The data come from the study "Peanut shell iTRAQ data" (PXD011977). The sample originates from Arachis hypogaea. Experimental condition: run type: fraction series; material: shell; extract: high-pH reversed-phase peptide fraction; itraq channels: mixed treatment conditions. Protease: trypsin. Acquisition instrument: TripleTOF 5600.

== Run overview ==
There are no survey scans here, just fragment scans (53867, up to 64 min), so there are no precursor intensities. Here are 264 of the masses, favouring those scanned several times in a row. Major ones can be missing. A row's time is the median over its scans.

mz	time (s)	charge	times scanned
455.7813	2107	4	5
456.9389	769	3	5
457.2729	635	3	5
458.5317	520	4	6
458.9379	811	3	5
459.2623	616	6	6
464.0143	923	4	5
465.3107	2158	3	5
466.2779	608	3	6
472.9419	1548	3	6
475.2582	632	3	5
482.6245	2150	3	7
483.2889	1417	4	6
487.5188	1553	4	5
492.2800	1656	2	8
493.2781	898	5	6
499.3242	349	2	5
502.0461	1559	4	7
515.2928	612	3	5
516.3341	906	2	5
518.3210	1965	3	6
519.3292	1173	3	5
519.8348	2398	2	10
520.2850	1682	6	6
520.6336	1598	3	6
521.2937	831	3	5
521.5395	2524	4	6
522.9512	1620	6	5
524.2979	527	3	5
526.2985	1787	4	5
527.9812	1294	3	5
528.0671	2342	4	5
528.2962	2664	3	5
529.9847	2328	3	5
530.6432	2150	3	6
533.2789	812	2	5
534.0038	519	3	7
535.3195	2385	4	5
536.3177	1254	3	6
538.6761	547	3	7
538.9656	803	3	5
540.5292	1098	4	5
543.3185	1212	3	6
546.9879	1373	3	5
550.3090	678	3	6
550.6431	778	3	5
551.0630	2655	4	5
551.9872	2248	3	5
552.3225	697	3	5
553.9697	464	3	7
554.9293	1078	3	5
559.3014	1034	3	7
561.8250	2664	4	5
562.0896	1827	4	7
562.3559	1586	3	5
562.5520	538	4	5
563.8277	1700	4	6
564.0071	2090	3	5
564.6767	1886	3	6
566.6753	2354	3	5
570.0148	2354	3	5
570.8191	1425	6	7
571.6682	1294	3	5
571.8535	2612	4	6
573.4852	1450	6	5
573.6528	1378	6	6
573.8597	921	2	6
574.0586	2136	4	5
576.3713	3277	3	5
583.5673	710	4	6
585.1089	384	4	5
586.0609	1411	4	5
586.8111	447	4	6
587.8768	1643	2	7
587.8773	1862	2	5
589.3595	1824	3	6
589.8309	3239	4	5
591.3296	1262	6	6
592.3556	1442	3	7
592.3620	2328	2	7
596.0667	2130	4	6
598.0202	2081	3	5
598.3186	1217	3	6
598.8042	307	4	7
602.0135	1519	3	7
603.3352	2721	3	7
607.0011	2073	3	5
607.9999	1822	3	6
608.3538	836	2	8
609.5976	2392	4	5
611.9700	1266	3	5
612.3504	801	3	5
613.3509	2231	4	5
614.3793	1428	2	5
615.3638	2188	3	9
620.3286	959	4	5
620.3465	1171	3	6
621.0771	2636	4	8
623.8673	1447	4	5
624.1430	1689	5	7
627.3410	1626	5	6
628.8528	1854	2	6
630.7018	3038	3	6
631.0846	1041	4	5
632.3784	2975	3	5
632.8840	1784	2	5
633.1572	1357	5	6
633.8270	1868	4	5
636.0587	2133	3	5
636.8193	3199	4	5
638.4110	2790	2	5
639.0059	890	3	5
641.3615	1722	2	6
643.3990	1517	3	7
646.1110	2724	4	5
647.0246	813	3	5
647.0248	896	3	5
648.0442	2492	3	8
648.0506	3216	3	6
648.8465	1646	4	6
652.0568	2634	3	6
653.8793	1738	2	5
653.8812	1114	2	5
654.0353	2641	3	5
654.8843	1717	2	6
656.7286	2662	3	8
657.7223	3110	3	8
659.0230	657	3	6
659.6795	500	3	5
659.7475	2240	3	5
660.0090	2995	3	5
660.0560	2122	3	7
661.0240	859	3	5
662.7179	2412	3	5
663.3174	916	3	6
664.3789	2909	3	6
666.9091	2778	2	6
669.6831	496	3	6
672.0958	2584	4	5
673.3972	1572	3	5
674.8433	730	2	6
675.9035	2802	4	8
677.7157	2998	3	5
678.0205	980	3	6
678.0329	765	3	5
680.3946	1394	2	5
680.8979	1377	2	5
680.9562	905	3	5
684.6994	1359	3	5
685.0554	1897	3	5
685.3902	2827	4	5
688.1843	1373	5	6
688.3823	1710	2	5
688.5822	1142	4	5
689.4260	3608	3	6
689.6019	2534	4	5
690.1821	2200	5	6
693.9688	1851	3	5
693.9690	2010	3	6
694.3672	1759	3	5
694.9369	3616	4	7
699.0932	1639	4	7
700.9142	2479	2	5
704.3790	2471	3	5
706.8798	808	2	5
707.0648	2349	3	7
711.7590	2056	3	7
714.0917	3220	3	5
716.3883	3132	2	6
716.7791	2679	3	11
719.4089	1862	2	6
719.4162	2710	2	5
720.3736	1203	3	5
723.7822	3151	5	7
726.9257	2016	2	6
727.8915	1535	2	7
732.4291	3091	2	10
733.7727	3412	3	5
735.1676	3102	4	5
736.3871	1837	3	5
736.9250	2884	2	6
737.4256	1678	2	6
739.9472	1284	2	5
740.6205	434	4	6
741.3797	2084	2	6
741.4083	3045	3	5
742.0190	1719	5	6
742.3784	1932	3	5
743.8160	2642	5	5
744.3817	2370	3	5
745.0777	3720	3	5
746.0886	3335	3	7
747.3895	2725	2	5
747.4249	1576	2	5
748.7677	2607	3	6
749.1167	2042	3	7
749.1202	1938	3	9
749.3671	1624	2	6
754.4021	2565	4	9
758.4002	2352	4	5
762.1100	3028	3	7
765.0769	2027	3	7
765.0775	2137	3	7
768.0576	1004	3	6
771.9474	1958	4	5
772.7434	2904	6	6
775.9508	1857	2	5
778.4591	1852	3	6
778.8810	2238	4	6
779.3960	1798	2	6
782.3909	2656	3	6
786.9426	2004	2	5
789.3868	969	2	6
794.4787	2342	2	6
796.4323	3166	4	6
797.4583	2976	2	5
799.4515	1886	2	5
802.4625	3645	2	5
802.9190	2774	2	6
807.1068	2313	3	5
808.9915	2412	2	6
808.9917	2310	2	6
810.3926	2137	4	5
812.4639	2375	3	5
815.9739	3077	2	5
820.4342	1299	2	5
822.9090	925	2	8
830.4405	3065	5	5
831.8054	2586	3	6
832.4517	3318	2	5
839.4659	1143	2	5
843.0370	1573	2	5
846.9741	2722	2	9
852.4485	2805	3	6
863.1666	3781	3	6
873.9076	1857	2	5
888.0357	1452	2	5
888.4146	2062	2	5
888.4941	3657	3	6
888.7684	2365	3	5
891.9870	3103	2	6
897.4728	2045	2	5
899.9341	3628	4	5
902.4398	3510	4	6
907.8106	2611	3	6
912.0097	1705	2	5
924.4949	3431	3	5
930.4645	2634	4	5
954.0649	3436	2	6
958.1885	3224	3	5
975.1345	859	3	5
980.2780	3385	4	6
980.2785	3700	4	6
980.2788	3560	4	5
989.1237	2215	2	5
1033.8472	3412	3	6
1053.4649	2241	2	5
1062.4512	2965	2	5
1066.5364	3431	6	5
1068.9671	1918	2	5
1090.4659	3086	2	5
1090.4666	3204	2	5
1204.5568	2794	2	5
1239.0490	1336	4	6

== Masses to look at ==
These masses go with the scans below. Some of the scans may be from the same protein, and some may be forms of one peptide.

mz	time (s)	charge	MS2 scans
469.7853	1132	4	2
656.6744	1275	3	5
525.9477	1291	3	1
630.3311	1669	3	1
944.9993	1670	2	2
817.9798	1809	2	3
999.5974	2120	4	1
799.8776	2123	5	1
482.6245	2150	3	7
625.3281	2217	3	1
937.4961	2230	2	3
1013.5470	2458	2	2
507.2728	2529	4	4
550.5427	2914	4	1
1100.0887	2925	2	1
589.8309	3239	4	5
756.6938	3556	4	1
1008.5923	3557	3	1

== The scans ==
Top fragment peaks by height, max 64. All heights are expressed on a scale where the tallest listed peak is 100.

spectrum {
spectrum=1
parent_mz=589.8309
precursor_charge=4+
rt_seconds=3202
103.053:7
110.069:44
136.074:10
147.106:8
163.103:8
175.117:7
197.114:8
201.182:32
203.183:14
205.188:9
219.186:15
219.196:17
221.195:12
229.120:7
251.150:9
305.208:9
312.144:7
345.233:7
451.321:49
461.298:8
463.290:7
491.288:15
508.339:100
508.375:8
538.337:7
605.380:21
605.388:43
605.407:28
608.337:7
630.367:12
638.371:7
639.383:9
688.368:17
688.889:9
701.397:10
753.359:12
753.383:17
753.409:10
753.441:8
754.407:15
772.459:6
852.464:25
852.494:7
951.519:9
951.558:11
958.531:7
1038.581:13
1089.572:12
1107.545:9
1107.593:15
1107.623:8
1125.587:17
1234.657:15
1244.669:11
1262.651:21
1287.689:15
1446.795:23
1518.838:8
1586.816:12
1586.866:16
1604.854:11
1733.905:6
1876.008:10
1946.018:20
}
Ions assigned: 451.321 y1+, 508.339 y2+, 605.388 y3+, 491.288 b1+, 638.371 b2+, 753.383 b3+, 852.464 b4+, 951.519 b5+, 1125.587 b7+, 1262.651 b8+, 688.368 b9++, 1446.795 b10+, 1604.854 b12+, 1586.866 y13-NH3+, 1107.593 b7-H2O+, 1586.816 b12-H2O+, 1733.905 b13-H2O+, 463.290 a1+, 1234.657 a8+, 251.150 HL internal, 110.069 H immonium
Likeliest peptide: (+304.21)-WFDVVSSHLAASFPGK(+304.21)
Match probability: 0.99
Protein: Translation elongation factor EF1B beta/delta subunit guanine nucleotide exchange domain-containing protein (Ahy_B03g068326, A0A445A9D0)

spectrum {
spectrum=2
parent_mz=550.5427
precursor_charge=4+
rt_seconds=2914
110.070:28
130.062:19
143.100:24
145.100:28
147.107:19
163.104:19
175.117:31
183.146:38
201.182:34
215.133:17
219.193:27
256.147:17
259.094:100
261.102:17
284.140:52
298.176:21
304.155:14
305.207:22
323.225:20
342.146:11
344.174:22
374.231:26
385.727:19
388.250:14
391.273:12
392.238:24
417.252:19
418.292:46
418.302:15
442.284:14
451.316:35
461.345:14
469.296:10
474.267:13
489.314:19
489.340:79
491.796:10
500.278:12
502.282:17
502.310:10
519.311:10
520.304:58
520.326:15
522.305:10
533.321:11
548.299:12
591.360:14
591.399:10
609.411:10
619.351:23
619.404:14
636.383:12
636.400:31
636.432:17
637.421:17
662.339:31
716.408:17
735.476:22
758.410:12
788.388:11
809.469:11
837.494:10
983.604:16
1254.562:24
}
Ions assigned: 175.117 y1+, 417.252 y3+, 548.299 y4+, 662.339 y5+, 1254.562 y11+, 418.292 b1+, 489.340 b2+, 636.400 b3+, 735.476 b4+, 461.345 a2+
Likeliest peptide: (+304.21)-IAFVPISGFEGDNMIER
Match probability: 0.99
Protein: Elongation factor 1-alpha (Ahy_A09g041498, A0A445BD10)

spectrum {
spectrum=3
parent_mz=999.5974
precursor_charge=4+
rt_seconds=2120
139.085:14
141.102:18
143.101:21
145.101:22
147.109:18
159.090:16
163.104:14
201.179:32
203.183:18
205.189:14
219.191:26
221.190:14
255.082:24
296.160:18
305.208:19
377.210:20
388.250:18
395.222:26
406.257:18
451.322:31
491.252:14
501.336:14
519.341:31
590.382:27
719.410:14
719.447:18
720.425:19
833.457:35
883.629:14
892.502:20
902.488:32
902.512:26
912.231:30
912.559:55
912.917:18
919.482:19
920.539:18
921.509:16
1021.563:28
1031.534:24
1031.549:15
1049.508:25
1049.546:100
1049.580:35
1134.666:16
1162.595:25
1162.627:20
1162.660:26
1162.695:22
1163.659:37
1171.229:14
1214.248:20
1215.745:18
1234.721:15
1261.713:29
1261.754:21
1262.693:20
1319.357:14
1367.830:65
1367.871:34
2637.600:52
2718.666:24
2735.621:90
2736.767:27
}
Ions assigned: 451.322 y1+, 883.629 y2+, 1214.248 y16++, 2637.600 y18+, 1367.830 y19++, 912.231 y19+++, 406.257 b1+, 519.341 b2+, 590.382 b3+, 719.410 b4+, 833.457 b5+, 1049.546 b7+, 1162.627 b8+, 1261.713 b9+, 1261.754 y17-H2O++, 501.336 b2-H2O+, 902.488 b6-H2O+, 1031.534 b7-H2O+, 912.559 y19+++ isotope
Likeliest peptide: (+304.21)-TLAENSELVPPLSPGQEIIRPIENPIK(+304.21)K(+304.21)
Match probability: 0.90
Protein: dihydroxy-acid dehydratase (Ahy_A04g021271, A0A445DJW8)

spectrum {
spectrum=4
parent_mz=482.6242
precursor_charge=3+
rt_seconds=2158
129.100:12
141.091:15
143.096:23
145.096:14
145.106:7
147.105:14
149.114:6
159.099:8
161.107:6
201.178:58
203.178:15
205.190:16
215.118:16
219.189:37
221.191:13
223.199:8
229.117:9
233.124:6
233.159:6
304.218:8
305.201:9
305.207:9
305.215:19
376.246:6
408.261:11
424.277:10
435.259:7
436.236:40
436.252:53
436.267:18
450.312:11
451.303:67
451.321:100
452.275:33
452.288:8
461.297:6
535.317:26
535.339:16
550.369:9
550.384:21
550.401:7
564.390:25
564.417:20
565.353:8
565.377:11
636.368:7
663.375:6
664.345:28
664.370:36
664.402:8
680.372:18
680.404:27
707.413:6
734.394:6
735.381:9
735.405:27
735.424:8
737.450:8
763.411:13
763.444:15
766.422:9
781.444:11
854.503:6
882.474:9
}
Ions assigned: 451.321 y1+, 436.252 b1+, 535.317 b2+, 664.370 b3+, 735.405 b4+, 882.474 b5+, 408.261 a1+, 636.368 a3+, 707.413 a4+, 305.215 whole tag
Likeliest peptide: (+304.21)-MVEAFLK(+304.21)
Match probability: 0.90
Protein: Homoserine kinase (Ahy_A02g007762, A0A445EDN7)

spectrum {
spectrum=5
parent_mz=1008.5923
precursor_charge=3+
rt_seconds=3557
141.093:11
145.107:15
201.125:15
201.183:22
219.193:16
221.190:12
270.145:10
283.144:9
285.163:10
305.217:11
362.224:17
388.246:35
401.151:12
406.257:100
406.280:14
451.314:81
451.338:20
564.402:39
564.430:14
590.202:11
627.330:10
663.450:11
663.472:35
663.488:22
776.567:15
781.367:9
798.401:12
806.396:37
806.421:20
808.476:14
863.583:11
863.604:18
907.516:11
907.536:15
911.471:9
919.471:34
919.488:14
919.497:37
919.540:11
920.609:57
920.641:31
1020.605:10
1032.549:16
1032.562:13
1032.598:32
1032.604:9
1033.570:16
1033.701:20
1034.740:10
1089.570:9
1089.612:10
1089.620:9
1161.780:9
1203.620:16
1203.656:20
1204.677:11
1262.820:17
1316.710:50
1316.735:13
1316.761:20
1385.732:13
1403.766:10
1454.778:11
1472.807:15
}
Ions assigned: 451.314 y1+, 564.402 y2+, 663.472 y3+, 776.567 y4+, 863.583 y5+, 920.609 y6+, 1033.701 y7+, 1262.820 y9+, 406.257 b1+, 806.396 b5+, 919.488 b6+, 1032.562 b7+, 1089.612 b8+, 1203.620 b9+, 1316.710 b10+, 1403.766 b11+, 1385.732 b11-H2O+, 201.125 LS internal, 401.151 PMGD internal, 1033.570 b7+ isotope
Likeliest peptide: (+304.21)-TPMGDLLGNLSSLSATQLGSIVIK(+304.21)
Match probability: 0.99
Protein: Uncharacterized protein (Ahy_A01g000656, A0A445EKU2)

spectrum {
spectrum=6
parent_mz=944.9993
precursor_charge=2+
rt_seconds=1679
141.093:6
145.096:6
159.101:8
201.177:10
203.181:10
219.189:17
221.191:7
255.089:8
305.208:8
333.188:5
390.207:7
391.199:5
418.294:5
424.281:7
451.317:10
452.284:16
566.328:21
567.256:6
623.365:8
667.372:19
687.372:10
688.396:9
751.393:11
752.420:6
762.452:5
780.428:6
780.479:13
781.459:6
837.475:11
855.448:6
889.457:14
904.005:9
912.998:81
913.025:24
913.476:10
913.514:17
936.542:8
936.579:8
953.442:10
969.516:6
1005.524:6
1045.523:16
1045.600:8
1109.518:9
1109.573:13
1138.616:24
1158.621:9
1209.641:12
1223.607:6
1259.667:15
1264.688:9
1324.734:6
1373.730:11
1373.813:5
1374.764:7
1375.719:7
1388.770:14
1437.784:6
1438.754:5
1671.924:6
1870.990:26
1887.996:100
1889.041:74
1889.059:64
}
Ions assigned: 333.188 y3+, 567.256 y5+, 953.442 y9+, 1109.518 y11+, 452.284 b1+, 566.328 b2+, 667.372 b3+, 837.475 b5+, 936.542 b6+, 1138.616 b8+, 1209.641 b9+, 1045.523 y11-CH4SO+, 1259.667 y13-CH4SO+, 762.452 b4-H2O+, 424.281 a1+, 912.998 precursor-CH4SO++
Likeliest peptide: (+304.21)-FNTIGVSDAISM(+15.99)GTR
Match probability: 0.99
Protein: dihydroxy-acid dehydratase (Ahy_A04g021271, A0A445DJW8)

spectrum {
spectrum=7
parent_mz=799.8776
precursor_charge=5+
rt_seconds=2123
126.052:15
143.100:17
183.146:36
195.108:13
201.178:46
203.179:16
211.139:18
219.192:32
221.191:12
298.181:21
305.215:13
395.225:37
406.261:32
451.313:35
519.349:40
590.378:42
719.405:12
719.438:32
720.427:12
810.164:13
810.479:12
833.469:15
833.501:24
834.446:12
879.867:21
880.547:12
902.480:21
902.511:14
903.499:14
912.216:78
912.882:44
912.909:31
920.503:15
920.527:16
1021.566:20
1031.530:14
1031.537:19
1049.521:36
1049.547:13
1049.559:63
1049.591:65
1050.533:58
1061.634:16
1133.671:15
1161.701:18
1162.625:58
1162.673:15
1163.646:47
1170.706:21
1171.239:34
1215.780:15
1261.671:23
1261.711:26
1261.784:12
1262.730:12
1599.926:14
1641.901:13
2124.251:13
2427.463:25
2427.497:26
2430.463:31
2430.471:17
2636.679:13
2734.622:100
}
The same neutral mass as scan 3, in a different charge state and at about the same time. The peaks in common include scan 3's b2+, b3+, b5+, b7+, b8+, b9+, y1+ and y19+++.
Ions assigned: 451.313 y1+, 1170.706 y15++, 2427.463 y16+, 879.867 y18+++, 2734.622 y19+, 912.216 y19+++, 406.261 b1+, 519.349 b2+, 590.378 b3+, 719.438 b4+, 833.469 b5+, 920.503 b6+, 1049.547 b7+, 1162.625 b8+, 1261.711 b9+, 1161.701 y15-H2O++, 1261.784 y17-H2O++, 902.480 b6-H2O+, 1031.530 b7-H2O+, 305.215 whole tag
Likeliest peptide: (+304.21)-TLAENSELVPPLSPGQEIIRPIENPIK(+304.21)K(+304.21)
Match probability: 0.90
Protein: dihydroxy-acid dehydratase (Ahy_A04g021271, A0A445DJW8)

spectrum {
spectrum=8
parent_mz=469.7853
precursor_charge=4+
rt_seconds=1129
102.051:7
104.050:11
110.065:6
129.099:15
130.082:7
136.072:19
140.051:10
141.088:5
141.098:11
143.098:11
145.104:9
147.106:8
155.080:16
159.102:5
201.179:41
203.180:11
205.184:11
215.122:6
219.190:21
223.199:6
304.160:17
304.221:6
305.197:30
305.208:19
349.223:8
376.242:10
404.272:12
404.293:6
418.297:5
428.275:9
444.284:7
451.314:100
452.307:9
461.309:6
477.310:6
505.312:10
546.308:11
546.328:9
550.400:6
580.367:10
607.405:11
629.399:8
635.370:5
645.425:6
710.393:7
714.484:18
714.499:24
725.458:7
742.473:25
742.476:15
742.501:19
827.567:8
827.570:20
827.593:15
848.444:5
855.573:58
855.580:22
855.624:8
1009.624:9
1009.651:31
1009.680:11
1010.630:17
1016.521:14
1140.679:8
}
Ions assigned: 451.314 y1+, 607.405 y3+, 461.309 b1+, 629.399 b3+, 742.476 b4+, 855.573 b5+, 1009.651 b7+, 1140.679 b8+, 635.370 b9++, 725.458 b4-NH3+, 714.484 a4+, 827.570 a5+, 104.050 M immonium, 305.208 whole tag
Likeliest peptide: (+304.21)-RAPLIPGMEGVK(+304.21)
Match probability: 0.99
Protein: Homoserine kinase (Ahy_A02g007762, A0A445EDN7)

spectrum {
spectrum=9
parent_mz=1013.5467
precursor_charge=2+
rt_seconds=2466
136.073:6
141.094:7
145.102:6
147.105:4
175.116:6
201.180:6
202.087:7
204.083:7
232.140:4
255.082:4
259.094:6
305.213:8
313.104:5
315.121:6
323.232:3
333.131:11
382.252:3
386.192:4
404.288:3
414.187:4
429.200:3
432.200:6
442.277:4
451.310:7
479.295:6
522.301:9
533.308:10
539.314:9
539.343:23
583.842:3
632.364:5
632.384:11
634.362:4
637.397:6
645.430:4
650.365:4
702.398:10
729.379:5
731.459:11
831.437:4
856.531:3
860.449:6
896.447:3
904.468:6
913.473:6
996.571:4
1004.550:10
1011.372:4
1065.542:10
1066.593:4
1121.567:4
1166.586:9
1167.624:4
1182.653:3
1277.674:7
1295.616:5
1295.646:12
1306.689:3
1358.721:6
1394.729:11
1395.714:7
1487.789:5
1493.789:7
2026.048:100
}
Ions assigned: 175.116 y1+, 232.140 y2+, 442.277 y4+, 702.398 y6+, 831.437 y7+, 1065.542 y9+, 1166.586 y10+, 1295.616 y11+, 1493.789 y13+, 533.308 b2+, 632.384 b3+, 522.301 y5-NH3+, 1306.689 b9-H2O+, 305.213 whole tag
Likeliest peptide: (+304.21)-PMVVETFSEYPPLGR
Match probability: 0.99
Protein: Elongation factor 1-alpha (Ahy_A09g041498, A0A445BD10)

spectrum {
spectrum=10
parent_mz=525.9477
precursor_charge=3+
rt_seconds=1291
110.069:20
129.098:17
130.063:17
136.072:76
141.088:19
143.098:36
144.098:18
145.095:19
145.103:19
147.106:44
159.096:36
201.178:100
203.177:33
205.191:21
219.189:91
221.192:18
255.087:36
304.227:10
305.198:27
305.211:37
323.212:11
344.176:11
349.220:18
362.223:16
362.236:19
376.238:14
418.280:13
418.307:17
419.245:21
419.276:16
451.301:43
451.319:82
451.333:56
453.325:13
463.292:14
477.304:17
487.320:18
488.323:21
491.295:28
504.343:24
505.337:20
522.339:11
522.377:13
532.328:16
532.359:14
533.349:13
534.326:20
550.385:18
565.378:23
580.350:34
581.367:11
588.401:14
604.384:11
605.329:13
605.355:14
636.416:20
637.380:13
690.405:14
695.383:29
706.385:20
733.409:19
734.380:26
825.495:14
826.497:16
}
Ions assigned: 451.319 y1+, 580.350 y2+, 695.383 y3+, 491.295 b1+, 605.329 b2+, 734.380 b3+, 463.292 a1+, 706.385 a3+, 305.211 whole tag
Likeliest peptide: (+304.21)-WNEFDEK(+304.21)
Match probability: 0.75
Protein: Sucrose synthase (Ahy_B05g075716, A0A444Z1T8), if the peptide is right

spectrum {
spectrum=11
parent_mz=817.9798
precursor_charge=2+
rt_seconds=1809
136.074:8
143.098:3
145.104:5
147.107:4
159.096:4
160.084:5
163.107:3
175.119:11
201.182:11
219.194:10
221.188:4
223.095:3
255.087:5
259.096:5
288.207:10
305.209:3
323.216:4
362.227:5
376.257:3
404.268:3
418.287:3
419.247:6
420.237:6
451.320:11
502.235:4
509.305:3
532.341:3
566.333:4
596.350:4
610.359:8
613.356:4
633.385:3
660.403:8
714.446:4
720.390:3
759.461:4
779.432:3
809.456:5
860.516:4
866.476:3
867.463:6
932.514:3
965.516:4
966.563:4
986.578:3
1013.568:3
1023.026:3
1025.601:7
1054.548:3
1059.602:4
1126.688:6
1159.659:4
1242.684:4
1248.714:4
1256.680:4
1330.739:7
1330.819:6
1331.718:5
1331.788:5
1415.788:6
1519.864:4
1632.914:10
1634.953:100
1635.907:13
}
Ions assigned: 175.119 y1+, 613.356 y5+, 1025.601 y9+, 362.227 b1+, 509.305 b2+, 610.359 b3+, 596.350 y5-NH3+, 1256.680 y11-NH3+, 809.456 precursor-NH3++, 1634.953 precursor+
Likeliest peptide: (+304.21)-GFTPLTTPELVR
Match probability: 0.45
Protein: serine--tRNA ligase (Ahy_A05g025282, A0A445D811), if the peptide is right

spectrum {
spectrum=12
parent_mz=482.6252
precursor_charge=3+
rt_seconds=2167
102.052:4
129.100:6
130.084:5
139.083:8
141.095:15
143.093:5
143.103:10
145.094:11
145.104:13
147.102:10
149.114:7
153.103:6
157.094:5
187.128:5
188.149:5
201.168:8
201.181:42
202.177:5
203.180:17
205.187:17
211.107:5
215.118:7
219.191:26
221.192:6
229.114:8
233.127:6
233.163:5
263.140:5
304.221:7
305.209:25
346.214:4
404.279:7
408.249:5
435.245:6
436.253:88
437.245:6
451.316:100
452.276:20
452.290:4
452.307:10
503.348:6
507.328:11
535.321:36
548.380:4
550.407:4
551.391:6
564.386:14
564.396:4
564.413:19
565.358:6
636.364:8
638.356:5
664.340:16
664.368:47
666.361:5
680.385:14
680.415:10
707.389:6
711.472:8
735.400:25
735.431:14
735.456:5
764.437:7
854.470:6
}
The same precursor as scan 4 and at about the same time. Shared peaks include scan 4's b1+, b2+, b3+, b4+ and y1+.
Ions assigned: 451.316 y1+, 564.396 y2+, 711.472 y3+, 436.253 b1+, 535.321 b2+, 664.368 b3+, 735.400 b4+, 507.328 a2+, 636.364 a3+
Likeliest peptide: (+304.21)-MVEAFLK(+304.21)
Match probability: 0.90
Protein: Homoserine kinase (Ahy_A02g007762, A0A445EDN7)

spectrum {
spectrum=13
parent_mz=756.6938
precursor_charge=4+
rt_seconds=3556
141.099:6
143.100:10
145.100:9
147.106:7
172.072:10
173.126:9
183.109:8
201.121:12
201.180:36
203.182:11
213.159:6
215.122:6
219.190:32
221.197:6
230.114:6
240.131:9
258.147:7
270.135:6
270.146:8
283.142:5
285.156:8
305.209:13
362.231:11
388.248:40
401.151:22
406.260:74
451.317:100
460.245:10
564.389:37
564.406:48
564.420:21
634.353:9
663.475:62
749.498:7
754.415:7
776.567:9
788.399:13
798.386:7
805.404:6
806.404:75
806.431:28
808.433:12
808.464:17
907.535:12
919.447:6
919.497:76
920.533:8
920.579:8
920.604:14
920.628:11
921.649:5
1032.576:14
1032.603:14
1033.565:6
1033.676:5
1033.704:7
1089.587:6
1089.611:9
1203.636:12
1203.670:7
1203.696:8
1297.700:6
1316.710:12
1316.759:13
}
The same neutral mass as scan 5, at another charge and at about the same time. Shared peaks include that scan's b9+, b10+, y1+, y2+, y3+, y4+, y6+ and y7+.
Ions assigned: 451.317 y1+, 564.406 y2+, 663.475 y3+, 776.567 y4+, 920.604 y6+, 1033.704 y7+, 406.260 b1+, 634.353 b3+, 806.404 b5+, 919.497 b6+, 1032.576 b7+, 1089.587 b8+, 1203.636 b9+, 1316.710 b10+, 788.399 b5-H2O+, 172.072 GN internal, 213.159 IV internal, 230.114 TQ internal, 258.147 LGS internal, 285.156 LGN internal, 401.151 PMGD internal
Likeliest peptide: (+304.21)-TPMGDLLGNLSSLSATQLGSIVIK(+304.21)
Match probability: 0.99
Protein: Uncharacterized protein (Ahy_A01g000656, A0A445EKU2)

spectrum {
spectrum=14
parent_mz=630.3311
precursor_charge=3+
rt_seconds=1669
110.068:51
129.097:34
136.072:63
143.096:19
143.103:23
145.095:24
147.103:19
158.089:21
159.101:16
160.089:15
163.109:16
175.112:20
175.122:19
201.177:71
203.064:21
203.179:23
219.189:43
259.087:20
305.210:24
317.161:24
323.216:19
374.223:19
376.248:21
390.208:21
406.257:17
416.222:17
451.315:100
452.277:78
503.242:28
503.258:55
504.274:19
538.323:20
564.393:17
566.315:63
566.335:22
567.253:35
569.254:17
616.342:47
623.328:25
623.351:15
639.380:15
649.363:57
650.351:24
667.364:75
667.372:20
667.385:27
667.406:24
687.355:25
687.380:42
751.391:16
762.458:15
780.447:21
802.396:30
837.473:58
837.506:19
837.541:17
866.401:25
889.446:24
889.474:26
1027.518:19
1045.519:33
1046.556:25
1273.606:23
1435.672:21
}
Same neutral mass as scan 6, at another charge and at about the same time. Shared peaks include that scan's b1+, b2+, b3+, b5+ and y5+.
Ions assigned: 175.122 y1+, 567.253 y5+, 751.391 y7+, 866.401 y8+, 452.277 b1+, 566.315 b2+, 667.372 b3+, 780.447 b4+, 837.473 b5+, 158.089 y1-NH3+, 416.222 y4-CH4SO+, 503.258 y5-CH4SO+, 616.342 y6-CH4SO+, 687.380 y7-CH4SO+, 1045.519 y11-CH4SO+, 649.363 b3-H2O+, 650.351 b3-NH3+, 762.458 b4-H2O+, 538.323 a2+, 639.380 a3+, 305.210 whole tag
Likeliest peptide: (+304.21)-FNTIGVSDAISM(+15.99)GTR
Match probability: 0.99
Protein: dihydroxy-acid dehydratase (Ahy_A04g021271, A0A445DJW8)

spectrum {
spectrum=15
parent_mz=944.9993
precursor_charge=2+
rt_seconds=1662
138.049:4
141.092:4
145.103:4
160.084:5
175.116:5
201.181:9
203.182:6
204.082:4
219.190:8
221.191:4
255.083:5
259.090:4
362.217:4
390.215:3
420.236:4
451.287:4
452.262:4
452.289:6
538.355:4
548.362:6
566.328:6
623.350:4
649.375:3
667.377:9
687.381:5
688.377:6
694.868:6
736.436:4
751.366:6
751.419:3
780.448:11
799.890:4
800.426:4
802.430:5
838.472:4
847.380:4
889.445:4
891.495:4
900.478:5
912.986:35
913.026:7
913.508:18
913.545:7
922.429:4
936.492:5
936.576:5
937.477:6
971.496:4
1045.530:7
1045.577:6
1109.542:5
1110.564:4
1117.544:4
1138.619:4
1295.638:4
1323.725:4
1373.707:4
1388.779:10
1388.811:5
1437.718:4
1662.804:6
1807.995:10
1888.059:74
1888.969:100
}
The same precursor as scan 6 and at about the same time. Recurring here: scan 6's b1+, b2+, b3+, b8+ and y11+.
Ions assigned: 175.116 y1+, 751.366 y7+, 1109.542 y11+, 1437.718 y14+, 452.289 b1+, 566.328 b2+, 667.377 b3+, 780.448 b4+, 1138.619 b8+, 687.381 y7-CH4SO+, 889.445 y9-CH4SO+, 1045.530 y11-CH4SO+, 1373.707 y14-CH4SO+, 649.375 b3-H2O+, 936.492 precursor-NH3++
Likeliest peptide: (+304.21)-FNTIGVSDAISM(+15.99)GTR
Match probability: 0.90
Protein: dihydroxy-acid dehydratase (Ahy_A04g021271, A0A445DJW8)

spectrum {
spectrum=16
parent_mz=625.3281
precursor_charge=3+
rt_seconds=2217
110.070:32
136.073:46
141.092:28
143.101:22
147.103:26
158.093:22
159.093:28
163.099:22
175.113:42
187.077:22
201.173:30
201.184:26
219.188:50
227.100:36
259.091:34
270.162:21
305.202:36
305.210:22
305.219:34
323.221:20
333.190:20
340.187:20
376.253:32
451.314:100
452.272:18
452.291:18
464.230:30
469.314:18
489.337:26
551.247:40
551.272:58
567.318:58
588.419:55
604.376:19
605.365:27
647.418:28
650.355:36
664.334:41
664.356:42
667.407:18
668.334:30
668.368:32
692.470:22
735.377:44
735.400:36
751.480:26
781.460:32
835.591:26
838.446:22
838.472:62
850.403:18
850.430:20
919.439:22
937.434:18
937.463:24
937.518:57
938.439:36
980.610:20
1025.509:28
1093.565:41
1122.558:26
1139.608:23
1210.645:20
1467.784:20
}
Ions assigned: 333.190 y3+, 464.230 y4+, 664.334 y6+, 735.377 y7+, 850.403 y8+, 937.434 y9+, 452.272 b1+, 567.318 b2+, 668.368 b3+, 838.472 b5+, 937.518 b6+, 1139.608 b8+, 1210.645 b9+, 158.093 y1-NH3+, 919.439 y9-H2O+, 650.355 b3-H2O+, 1122.558 b8-NH3+
Likeliest peptide: (+304.21)-FN(+0.98)TIGVSDAISMGTR
Match probability: 0.99
Protein: dihydroxy-acid dehydratase (Ahy_A04g021271, A0A445DJW8)

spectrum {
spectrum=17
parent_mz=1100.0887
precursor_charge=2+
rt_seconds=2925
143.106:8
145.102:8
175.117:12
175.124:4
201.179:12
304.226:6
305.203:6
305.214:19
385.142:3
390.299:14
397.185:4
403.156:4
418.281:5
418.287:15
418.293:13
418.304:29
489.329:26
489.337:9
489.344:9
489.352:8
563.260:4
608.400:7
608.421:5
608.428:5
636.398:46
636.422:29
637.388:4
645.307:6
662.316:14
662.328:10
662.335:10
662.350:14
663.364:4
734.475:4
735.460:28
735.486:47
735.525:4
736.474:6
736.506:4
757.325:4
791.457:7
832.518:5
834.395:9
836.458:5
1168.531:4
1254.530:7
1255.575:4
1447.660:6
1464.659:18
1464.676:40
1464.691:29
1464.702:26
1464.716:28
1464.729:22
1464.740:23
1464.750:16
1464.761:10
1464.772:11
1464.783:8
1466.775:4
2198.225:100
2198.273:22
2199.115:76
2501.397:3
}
Same neutral mass as scan 2, at another charge and at about the same time. Recurring here: scan 2's b1+, b2+, b3+, b4+, y1+ and y5+.
Ions assigned: 175.117 y1+, 662.328 y5+, 1254.530 y11+, 1464.676 y13+, 418.293 b1+, 489.337 b2+, 636.398 b3+, 735.460 b4+, 832.518 b5+, 645.307 y5-NH3+, 1447.660 y13-NH3+, 390.299 a1+, 608.400 a3+, 2199.115 precursor+
Likeliest peptide: (+304.21)-IAFVPISGFEGDNMIER
Match probability: 0.99
Protein: Elongation factor 1-alpha (Ahy_A09g041498, A0A445BD10)

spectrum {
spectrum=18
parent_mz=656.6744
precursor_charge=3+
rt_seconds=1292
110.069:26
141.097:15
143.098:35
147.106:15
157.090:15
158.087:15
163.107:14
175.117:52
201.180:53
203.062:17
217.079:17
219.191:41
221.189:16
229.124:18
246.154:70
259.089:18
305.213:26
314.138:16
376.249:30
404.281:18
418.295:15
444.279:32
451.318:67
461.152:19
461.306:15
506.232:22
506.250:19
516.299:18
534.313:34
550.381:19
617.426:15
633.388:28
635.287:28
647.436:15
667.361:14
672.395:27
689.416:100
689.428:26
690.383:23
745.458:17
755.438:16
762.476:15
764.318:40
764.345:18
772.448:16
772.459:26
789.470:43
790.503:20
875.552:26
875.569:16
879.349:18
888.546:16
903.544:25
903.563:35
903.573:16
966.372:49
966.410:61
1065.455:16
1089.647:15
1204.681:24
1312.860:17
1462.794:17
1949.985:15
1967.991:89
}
Ions assigned: 175.117 y1+, 246.154 y2+, 506.232 y4+, 635.287 y5+, 764.318 y6+, 879.349 y7+, 966.372 y8+, 1065.455 y9+, 461.306 b1+, 689.428 b3+, 903.563 b5+, 1089.647 b7+, 1204.681 b8+, 667.361 b9++, 1462.794 b10+, 229.124 y2-NH3+, 672.395 b3-NH3+, 772.459 b4-H2O+, 875.552 a5+, 1967.991 precursor+
Likeliest peptide: (+304.21)-RIDTLVSDEEMEAR
Match probability: 0.99
Protein: dihydroxy-acid dehydratase (Ahy_A04g021271, A0A445DJW8)

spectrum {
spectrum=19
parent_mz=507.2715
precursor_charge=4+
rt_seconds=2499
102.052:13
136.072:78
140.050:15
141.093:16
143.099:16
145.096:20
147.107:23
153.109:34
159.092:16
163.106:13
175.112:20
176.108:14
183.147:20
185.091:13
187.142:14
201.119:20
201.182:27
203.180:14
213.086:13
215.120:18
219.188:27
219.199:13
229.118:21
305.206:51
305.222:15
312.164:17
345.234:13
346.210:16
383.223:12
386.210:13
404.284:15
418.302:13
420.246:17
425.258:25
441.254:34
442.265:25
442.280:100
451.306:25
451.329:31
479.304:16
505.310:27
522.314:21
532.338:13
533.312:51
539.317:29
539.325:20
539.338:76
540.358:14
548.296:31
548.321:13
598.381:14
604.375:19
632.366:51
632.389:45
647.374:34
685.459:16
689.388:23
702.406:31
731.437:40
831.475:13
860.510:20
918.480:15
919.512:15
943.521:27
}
The same neutral mass as scan 9, in a different charge state. Shared peaks include scan 9's b2+, y4+ and y6+.
Ions assigned: 442.280 y4+, 539.325 y5+, 702.406 y6+, 918.480 y8+, 533.312 b2+, 632.366 b3+, 731.437 b4+, 425.258 y4-NH3+, 522.314 y5-NH3+, 943.521 b6-H2O+, 505.310 a2+, 604.375 a3+
Likeliest peptide: (+304.21)-PMVVETFSEYPPLGR
Match probability: 0.99
Protein: Elongation factor 1-alpha (Ahy_A09g041498, A0A445BD10)

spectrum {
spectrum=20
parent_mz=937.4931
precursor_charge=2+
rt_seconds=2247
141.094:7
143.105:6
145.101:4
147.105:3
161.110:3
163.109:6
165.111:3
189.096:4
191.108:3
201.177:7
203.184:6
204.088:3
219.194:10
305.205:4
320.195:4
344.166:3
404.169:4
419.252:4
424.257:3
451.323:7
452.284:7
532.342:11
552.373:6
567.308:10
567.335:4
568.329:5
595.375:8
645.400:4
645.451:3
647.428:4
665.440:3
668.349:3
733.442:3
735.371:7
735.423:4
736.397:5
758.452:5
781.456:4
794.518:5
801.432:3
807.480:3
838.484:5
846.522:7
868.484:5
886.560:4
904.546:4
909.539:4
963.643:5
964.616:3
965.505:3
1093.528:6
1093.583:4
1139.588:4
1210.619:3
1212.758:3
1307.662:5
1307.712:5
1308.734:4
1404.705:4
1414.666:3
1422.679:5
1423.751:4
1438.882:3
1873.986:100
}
Same neutral mass as scan 16, at another charge. Shared peaks include scan 16's b1+, b2+, b8+, b9+ and y7+.
Ions assigned: 735.371 y7+, 1093.528 y11+, 1307.662 y13+, 1422.679 y14+, 452.284 b1+, 567.308 b2+, 668.349 b3+, 1139.588 b8+, 1210.619 b9+, 1404.705 y14-H2O+
Likeliest peptide: (+304.21)-FN(+0.98)TIGVSDAISMGTR
Match probability: 0.70
Protein: dihydroxy-acid dehydratase (Ahy_A04g021271, A0A445DJW8), if the peptide is right

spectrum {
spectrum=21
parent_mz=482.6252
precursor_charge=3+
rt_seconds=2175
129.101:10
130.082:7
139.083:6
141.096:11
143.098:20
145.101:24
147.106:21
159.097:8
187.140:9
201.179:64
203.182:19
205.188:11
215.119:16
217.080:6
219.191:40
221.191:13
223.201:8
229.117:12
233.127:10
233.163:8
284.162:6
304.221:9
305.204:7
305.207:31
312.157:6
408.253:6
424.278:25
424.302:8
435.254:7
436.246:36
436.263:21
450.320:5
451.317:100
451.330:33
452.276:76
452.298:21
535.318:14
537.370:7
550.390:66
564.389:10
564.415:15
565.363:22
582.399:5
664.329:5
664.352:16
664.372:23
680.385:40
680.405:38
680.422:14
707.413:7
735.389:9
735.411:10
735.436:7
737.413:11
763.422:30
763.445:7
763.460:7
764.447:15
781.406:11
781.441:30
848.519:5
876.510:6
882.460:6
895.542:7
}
The same precursor as scan 12 and at about the same time. Recurring here: that scan's b1+, b2+, b3+, b4+, y1+ and y2+.
Ions assigned: 451.317 y1+, 564.389 y2+, 436.246 b1+, 535.318 b2+, 664.372 b3+, 735.411 b4+, 882.460 b5+, 408.253 a1+
Likeliest peptide: (+304.21)-MVEAFLK(+304.21)
Match probability: 0.90
Protein: Homoserine kinase (Ahy_A02g007762, A0A445EDN7)

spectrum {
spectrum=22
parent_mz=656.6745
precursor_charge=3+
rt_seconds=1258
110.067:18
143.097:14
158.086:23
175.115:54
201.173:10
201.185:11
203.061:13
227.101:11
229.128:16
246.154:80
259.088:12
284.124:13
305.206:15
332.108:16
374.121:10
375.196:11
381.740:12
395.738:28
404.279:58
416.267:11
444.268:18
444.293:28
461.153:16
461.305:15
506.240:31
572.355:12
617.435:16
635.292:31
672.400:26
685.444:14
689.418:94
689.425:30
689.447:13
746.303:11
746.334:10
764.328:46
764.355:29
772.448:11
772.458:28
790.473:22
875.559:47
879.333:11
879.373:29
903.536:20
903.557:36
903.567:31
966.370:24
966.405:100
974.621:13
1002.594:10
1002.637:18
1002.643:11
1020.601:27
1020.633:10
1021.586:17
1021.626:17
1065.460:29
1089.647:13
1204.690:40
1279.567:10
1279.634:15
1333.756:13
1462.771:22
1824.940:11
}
Same precursor as scan 18. Recurring here: that scan's b8+, b10+, y2+, y4+, y5+, y6+, y8+ and y9+.
Ions assigned: 246.154 y2+, 375.196 y3+, 506.240 y4+, 635.292 y5+, 764.328 y6+, 966.370 y8+, 1065.460 y9+, 1279.567 y11+, 461.305 b1+, 689.425 b3+, 790.473 b4+, 395.738 b4++, 903.557 b5+, 1002.637 b6+, 1089.647 b7+, 1204.690 b8+, 1462.771 b10+, 229.128 y2-NH3+, 746.303 y6-H2O+, 672.400 b3-NH3+, 772.458 b4-H2O+, 875.559 a5+, 332.108 SDE internal, 374.121 DEE internal, 461.153 SDEE internal
Likeliest peptide: (+304.21)-RIDTLVSDEEMEAR
Match probability: 0.99
Protein: dihydroxy-acid dehydratase (Ahy_A04g021271, A0A445DJW8)

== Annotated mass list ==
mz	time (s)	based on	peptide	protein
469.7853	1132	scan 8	(+304.21)-RAPLIPGMEGVK(+304.21)	Homoserine kinase (A0A445EDN7)
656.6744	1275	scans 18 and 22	(+304.21)-RIDTLVSDEEMEAR	dihydroxy-acid dehydratase (A0A445DJW8)
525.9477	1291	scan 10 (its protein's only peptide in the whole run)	(+304.21)-WNEFDEK(+304.21) (uncertain)	Sucrose synthase (A0A444Z1T8), if the peptide is right (rests on one peptide)
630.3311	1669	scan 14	(+304.21)-FNTIGVSDAISM(+15.99)GTR	dihydroxy-acid dehydratase (A0A445DJW8)
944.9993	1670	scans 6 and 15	(+304.21)-FNTIGVSDAISM(+15.99)GTR	dihydroxy-acid dehydratase (A0A445DJW8)
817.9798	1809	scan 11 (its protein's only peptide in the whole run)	(+304.21)-GFTPLTTPELVR (only a guess)	serine--tRNA ligase (A0A445D811), if the peptide is right (rests on one peptide)
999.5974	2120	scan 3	(+304.21)-TLAENSELVPPLSPGQEIIRPIENPIK(+304.21)K(+304.21)	dihydroxy-acid dehydratase (A0A445DJW8)
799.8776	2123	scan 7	(+304.21)-TLAENSELVPPLSPGQEIIRPIENPIK(+304.21)K(+304.21)	dihydroxy-acid dehydratase (A0A445DJW8)
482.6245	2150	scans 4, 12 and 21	(+304.21)-MVEAFLK(+304.21)	Homoserine kinase (A0A445EDN7)
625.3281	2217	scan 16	(+304.21)-FN(+0.98)TIGVSDAISMGTR	dihydroxy-acid dehydratase (A0A445DJW8)
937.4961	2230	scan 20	(+304.21)-FN(+0.98)TIGVSDAISMGTR (uncertain)	dihydroxy-acid dehydratase (A0A445DJW8), if the peptide is right
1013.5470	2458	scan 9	(+304.21)-PMVVETFSEYPPLGR	Elongation factor 1-alpha (A0A445BD10)
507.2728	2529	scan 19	(+304.21)-PMVVETFSEYPPLGR	Elongation factor 1-alpha (A0A445BD10)
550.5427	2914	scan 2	(+304.21)-IAFVPISGFEGDNMIER	Elongation factor 1-alpha (A0A445BD10)
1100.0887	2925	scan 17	(+304.21)-IAFVPISGFEGDNMIER	Elongation factor 1-alpha (A0A445BD10)
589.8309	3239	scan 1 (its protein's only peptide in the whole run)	(+304.21)-WFDVVSSHLAASFPGK(+304.21)	Translation elongation factor EF1B beta/delta subunit guanine nucleotide exchange domain-containing protein (A0A445A9D0) (rests on one peptide)
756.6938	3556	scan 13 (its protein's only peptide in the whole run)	(+304.21)-TPMGDLLGNLSSLSATQLGSIVIK(+304.21)	Uncharacterized protein (A0A445EKU2) (rests on one peptide)
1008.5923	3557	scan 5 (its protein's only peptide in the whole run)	(+304.21)-TPMGDLLGNLSSLSATQLGSIVIK(+304.21)	Uncharacterized protein (A0A445EKU2) (rests on one peptide)

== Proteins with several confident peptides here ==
- Scans 2, 9, 17 and 19: 2 peptides of Elongation factor 1-alpha (Ahy_A09g041498, A0A445BD10). These scans cover residues 197-213 and 406-420 of its 456 residues.
- Scans 3, 6, 7, 14, 15, 16, 18 and 22: 3 peptides of dihydroxy-acid dehydratase (Ahy_A04g021271, A0A445DJW8). These scans cover residues 123-137, 396-423 and 559-572 of its 606 residues. Scan 20 may belong here too.
- Scans 4, 8, 12 and 21: 2 peptides of Homoserine kinase (Ahy_A02g007762, A0A445EDN7). These scans cover residues 310-321 and 358-364 of its 425 residues.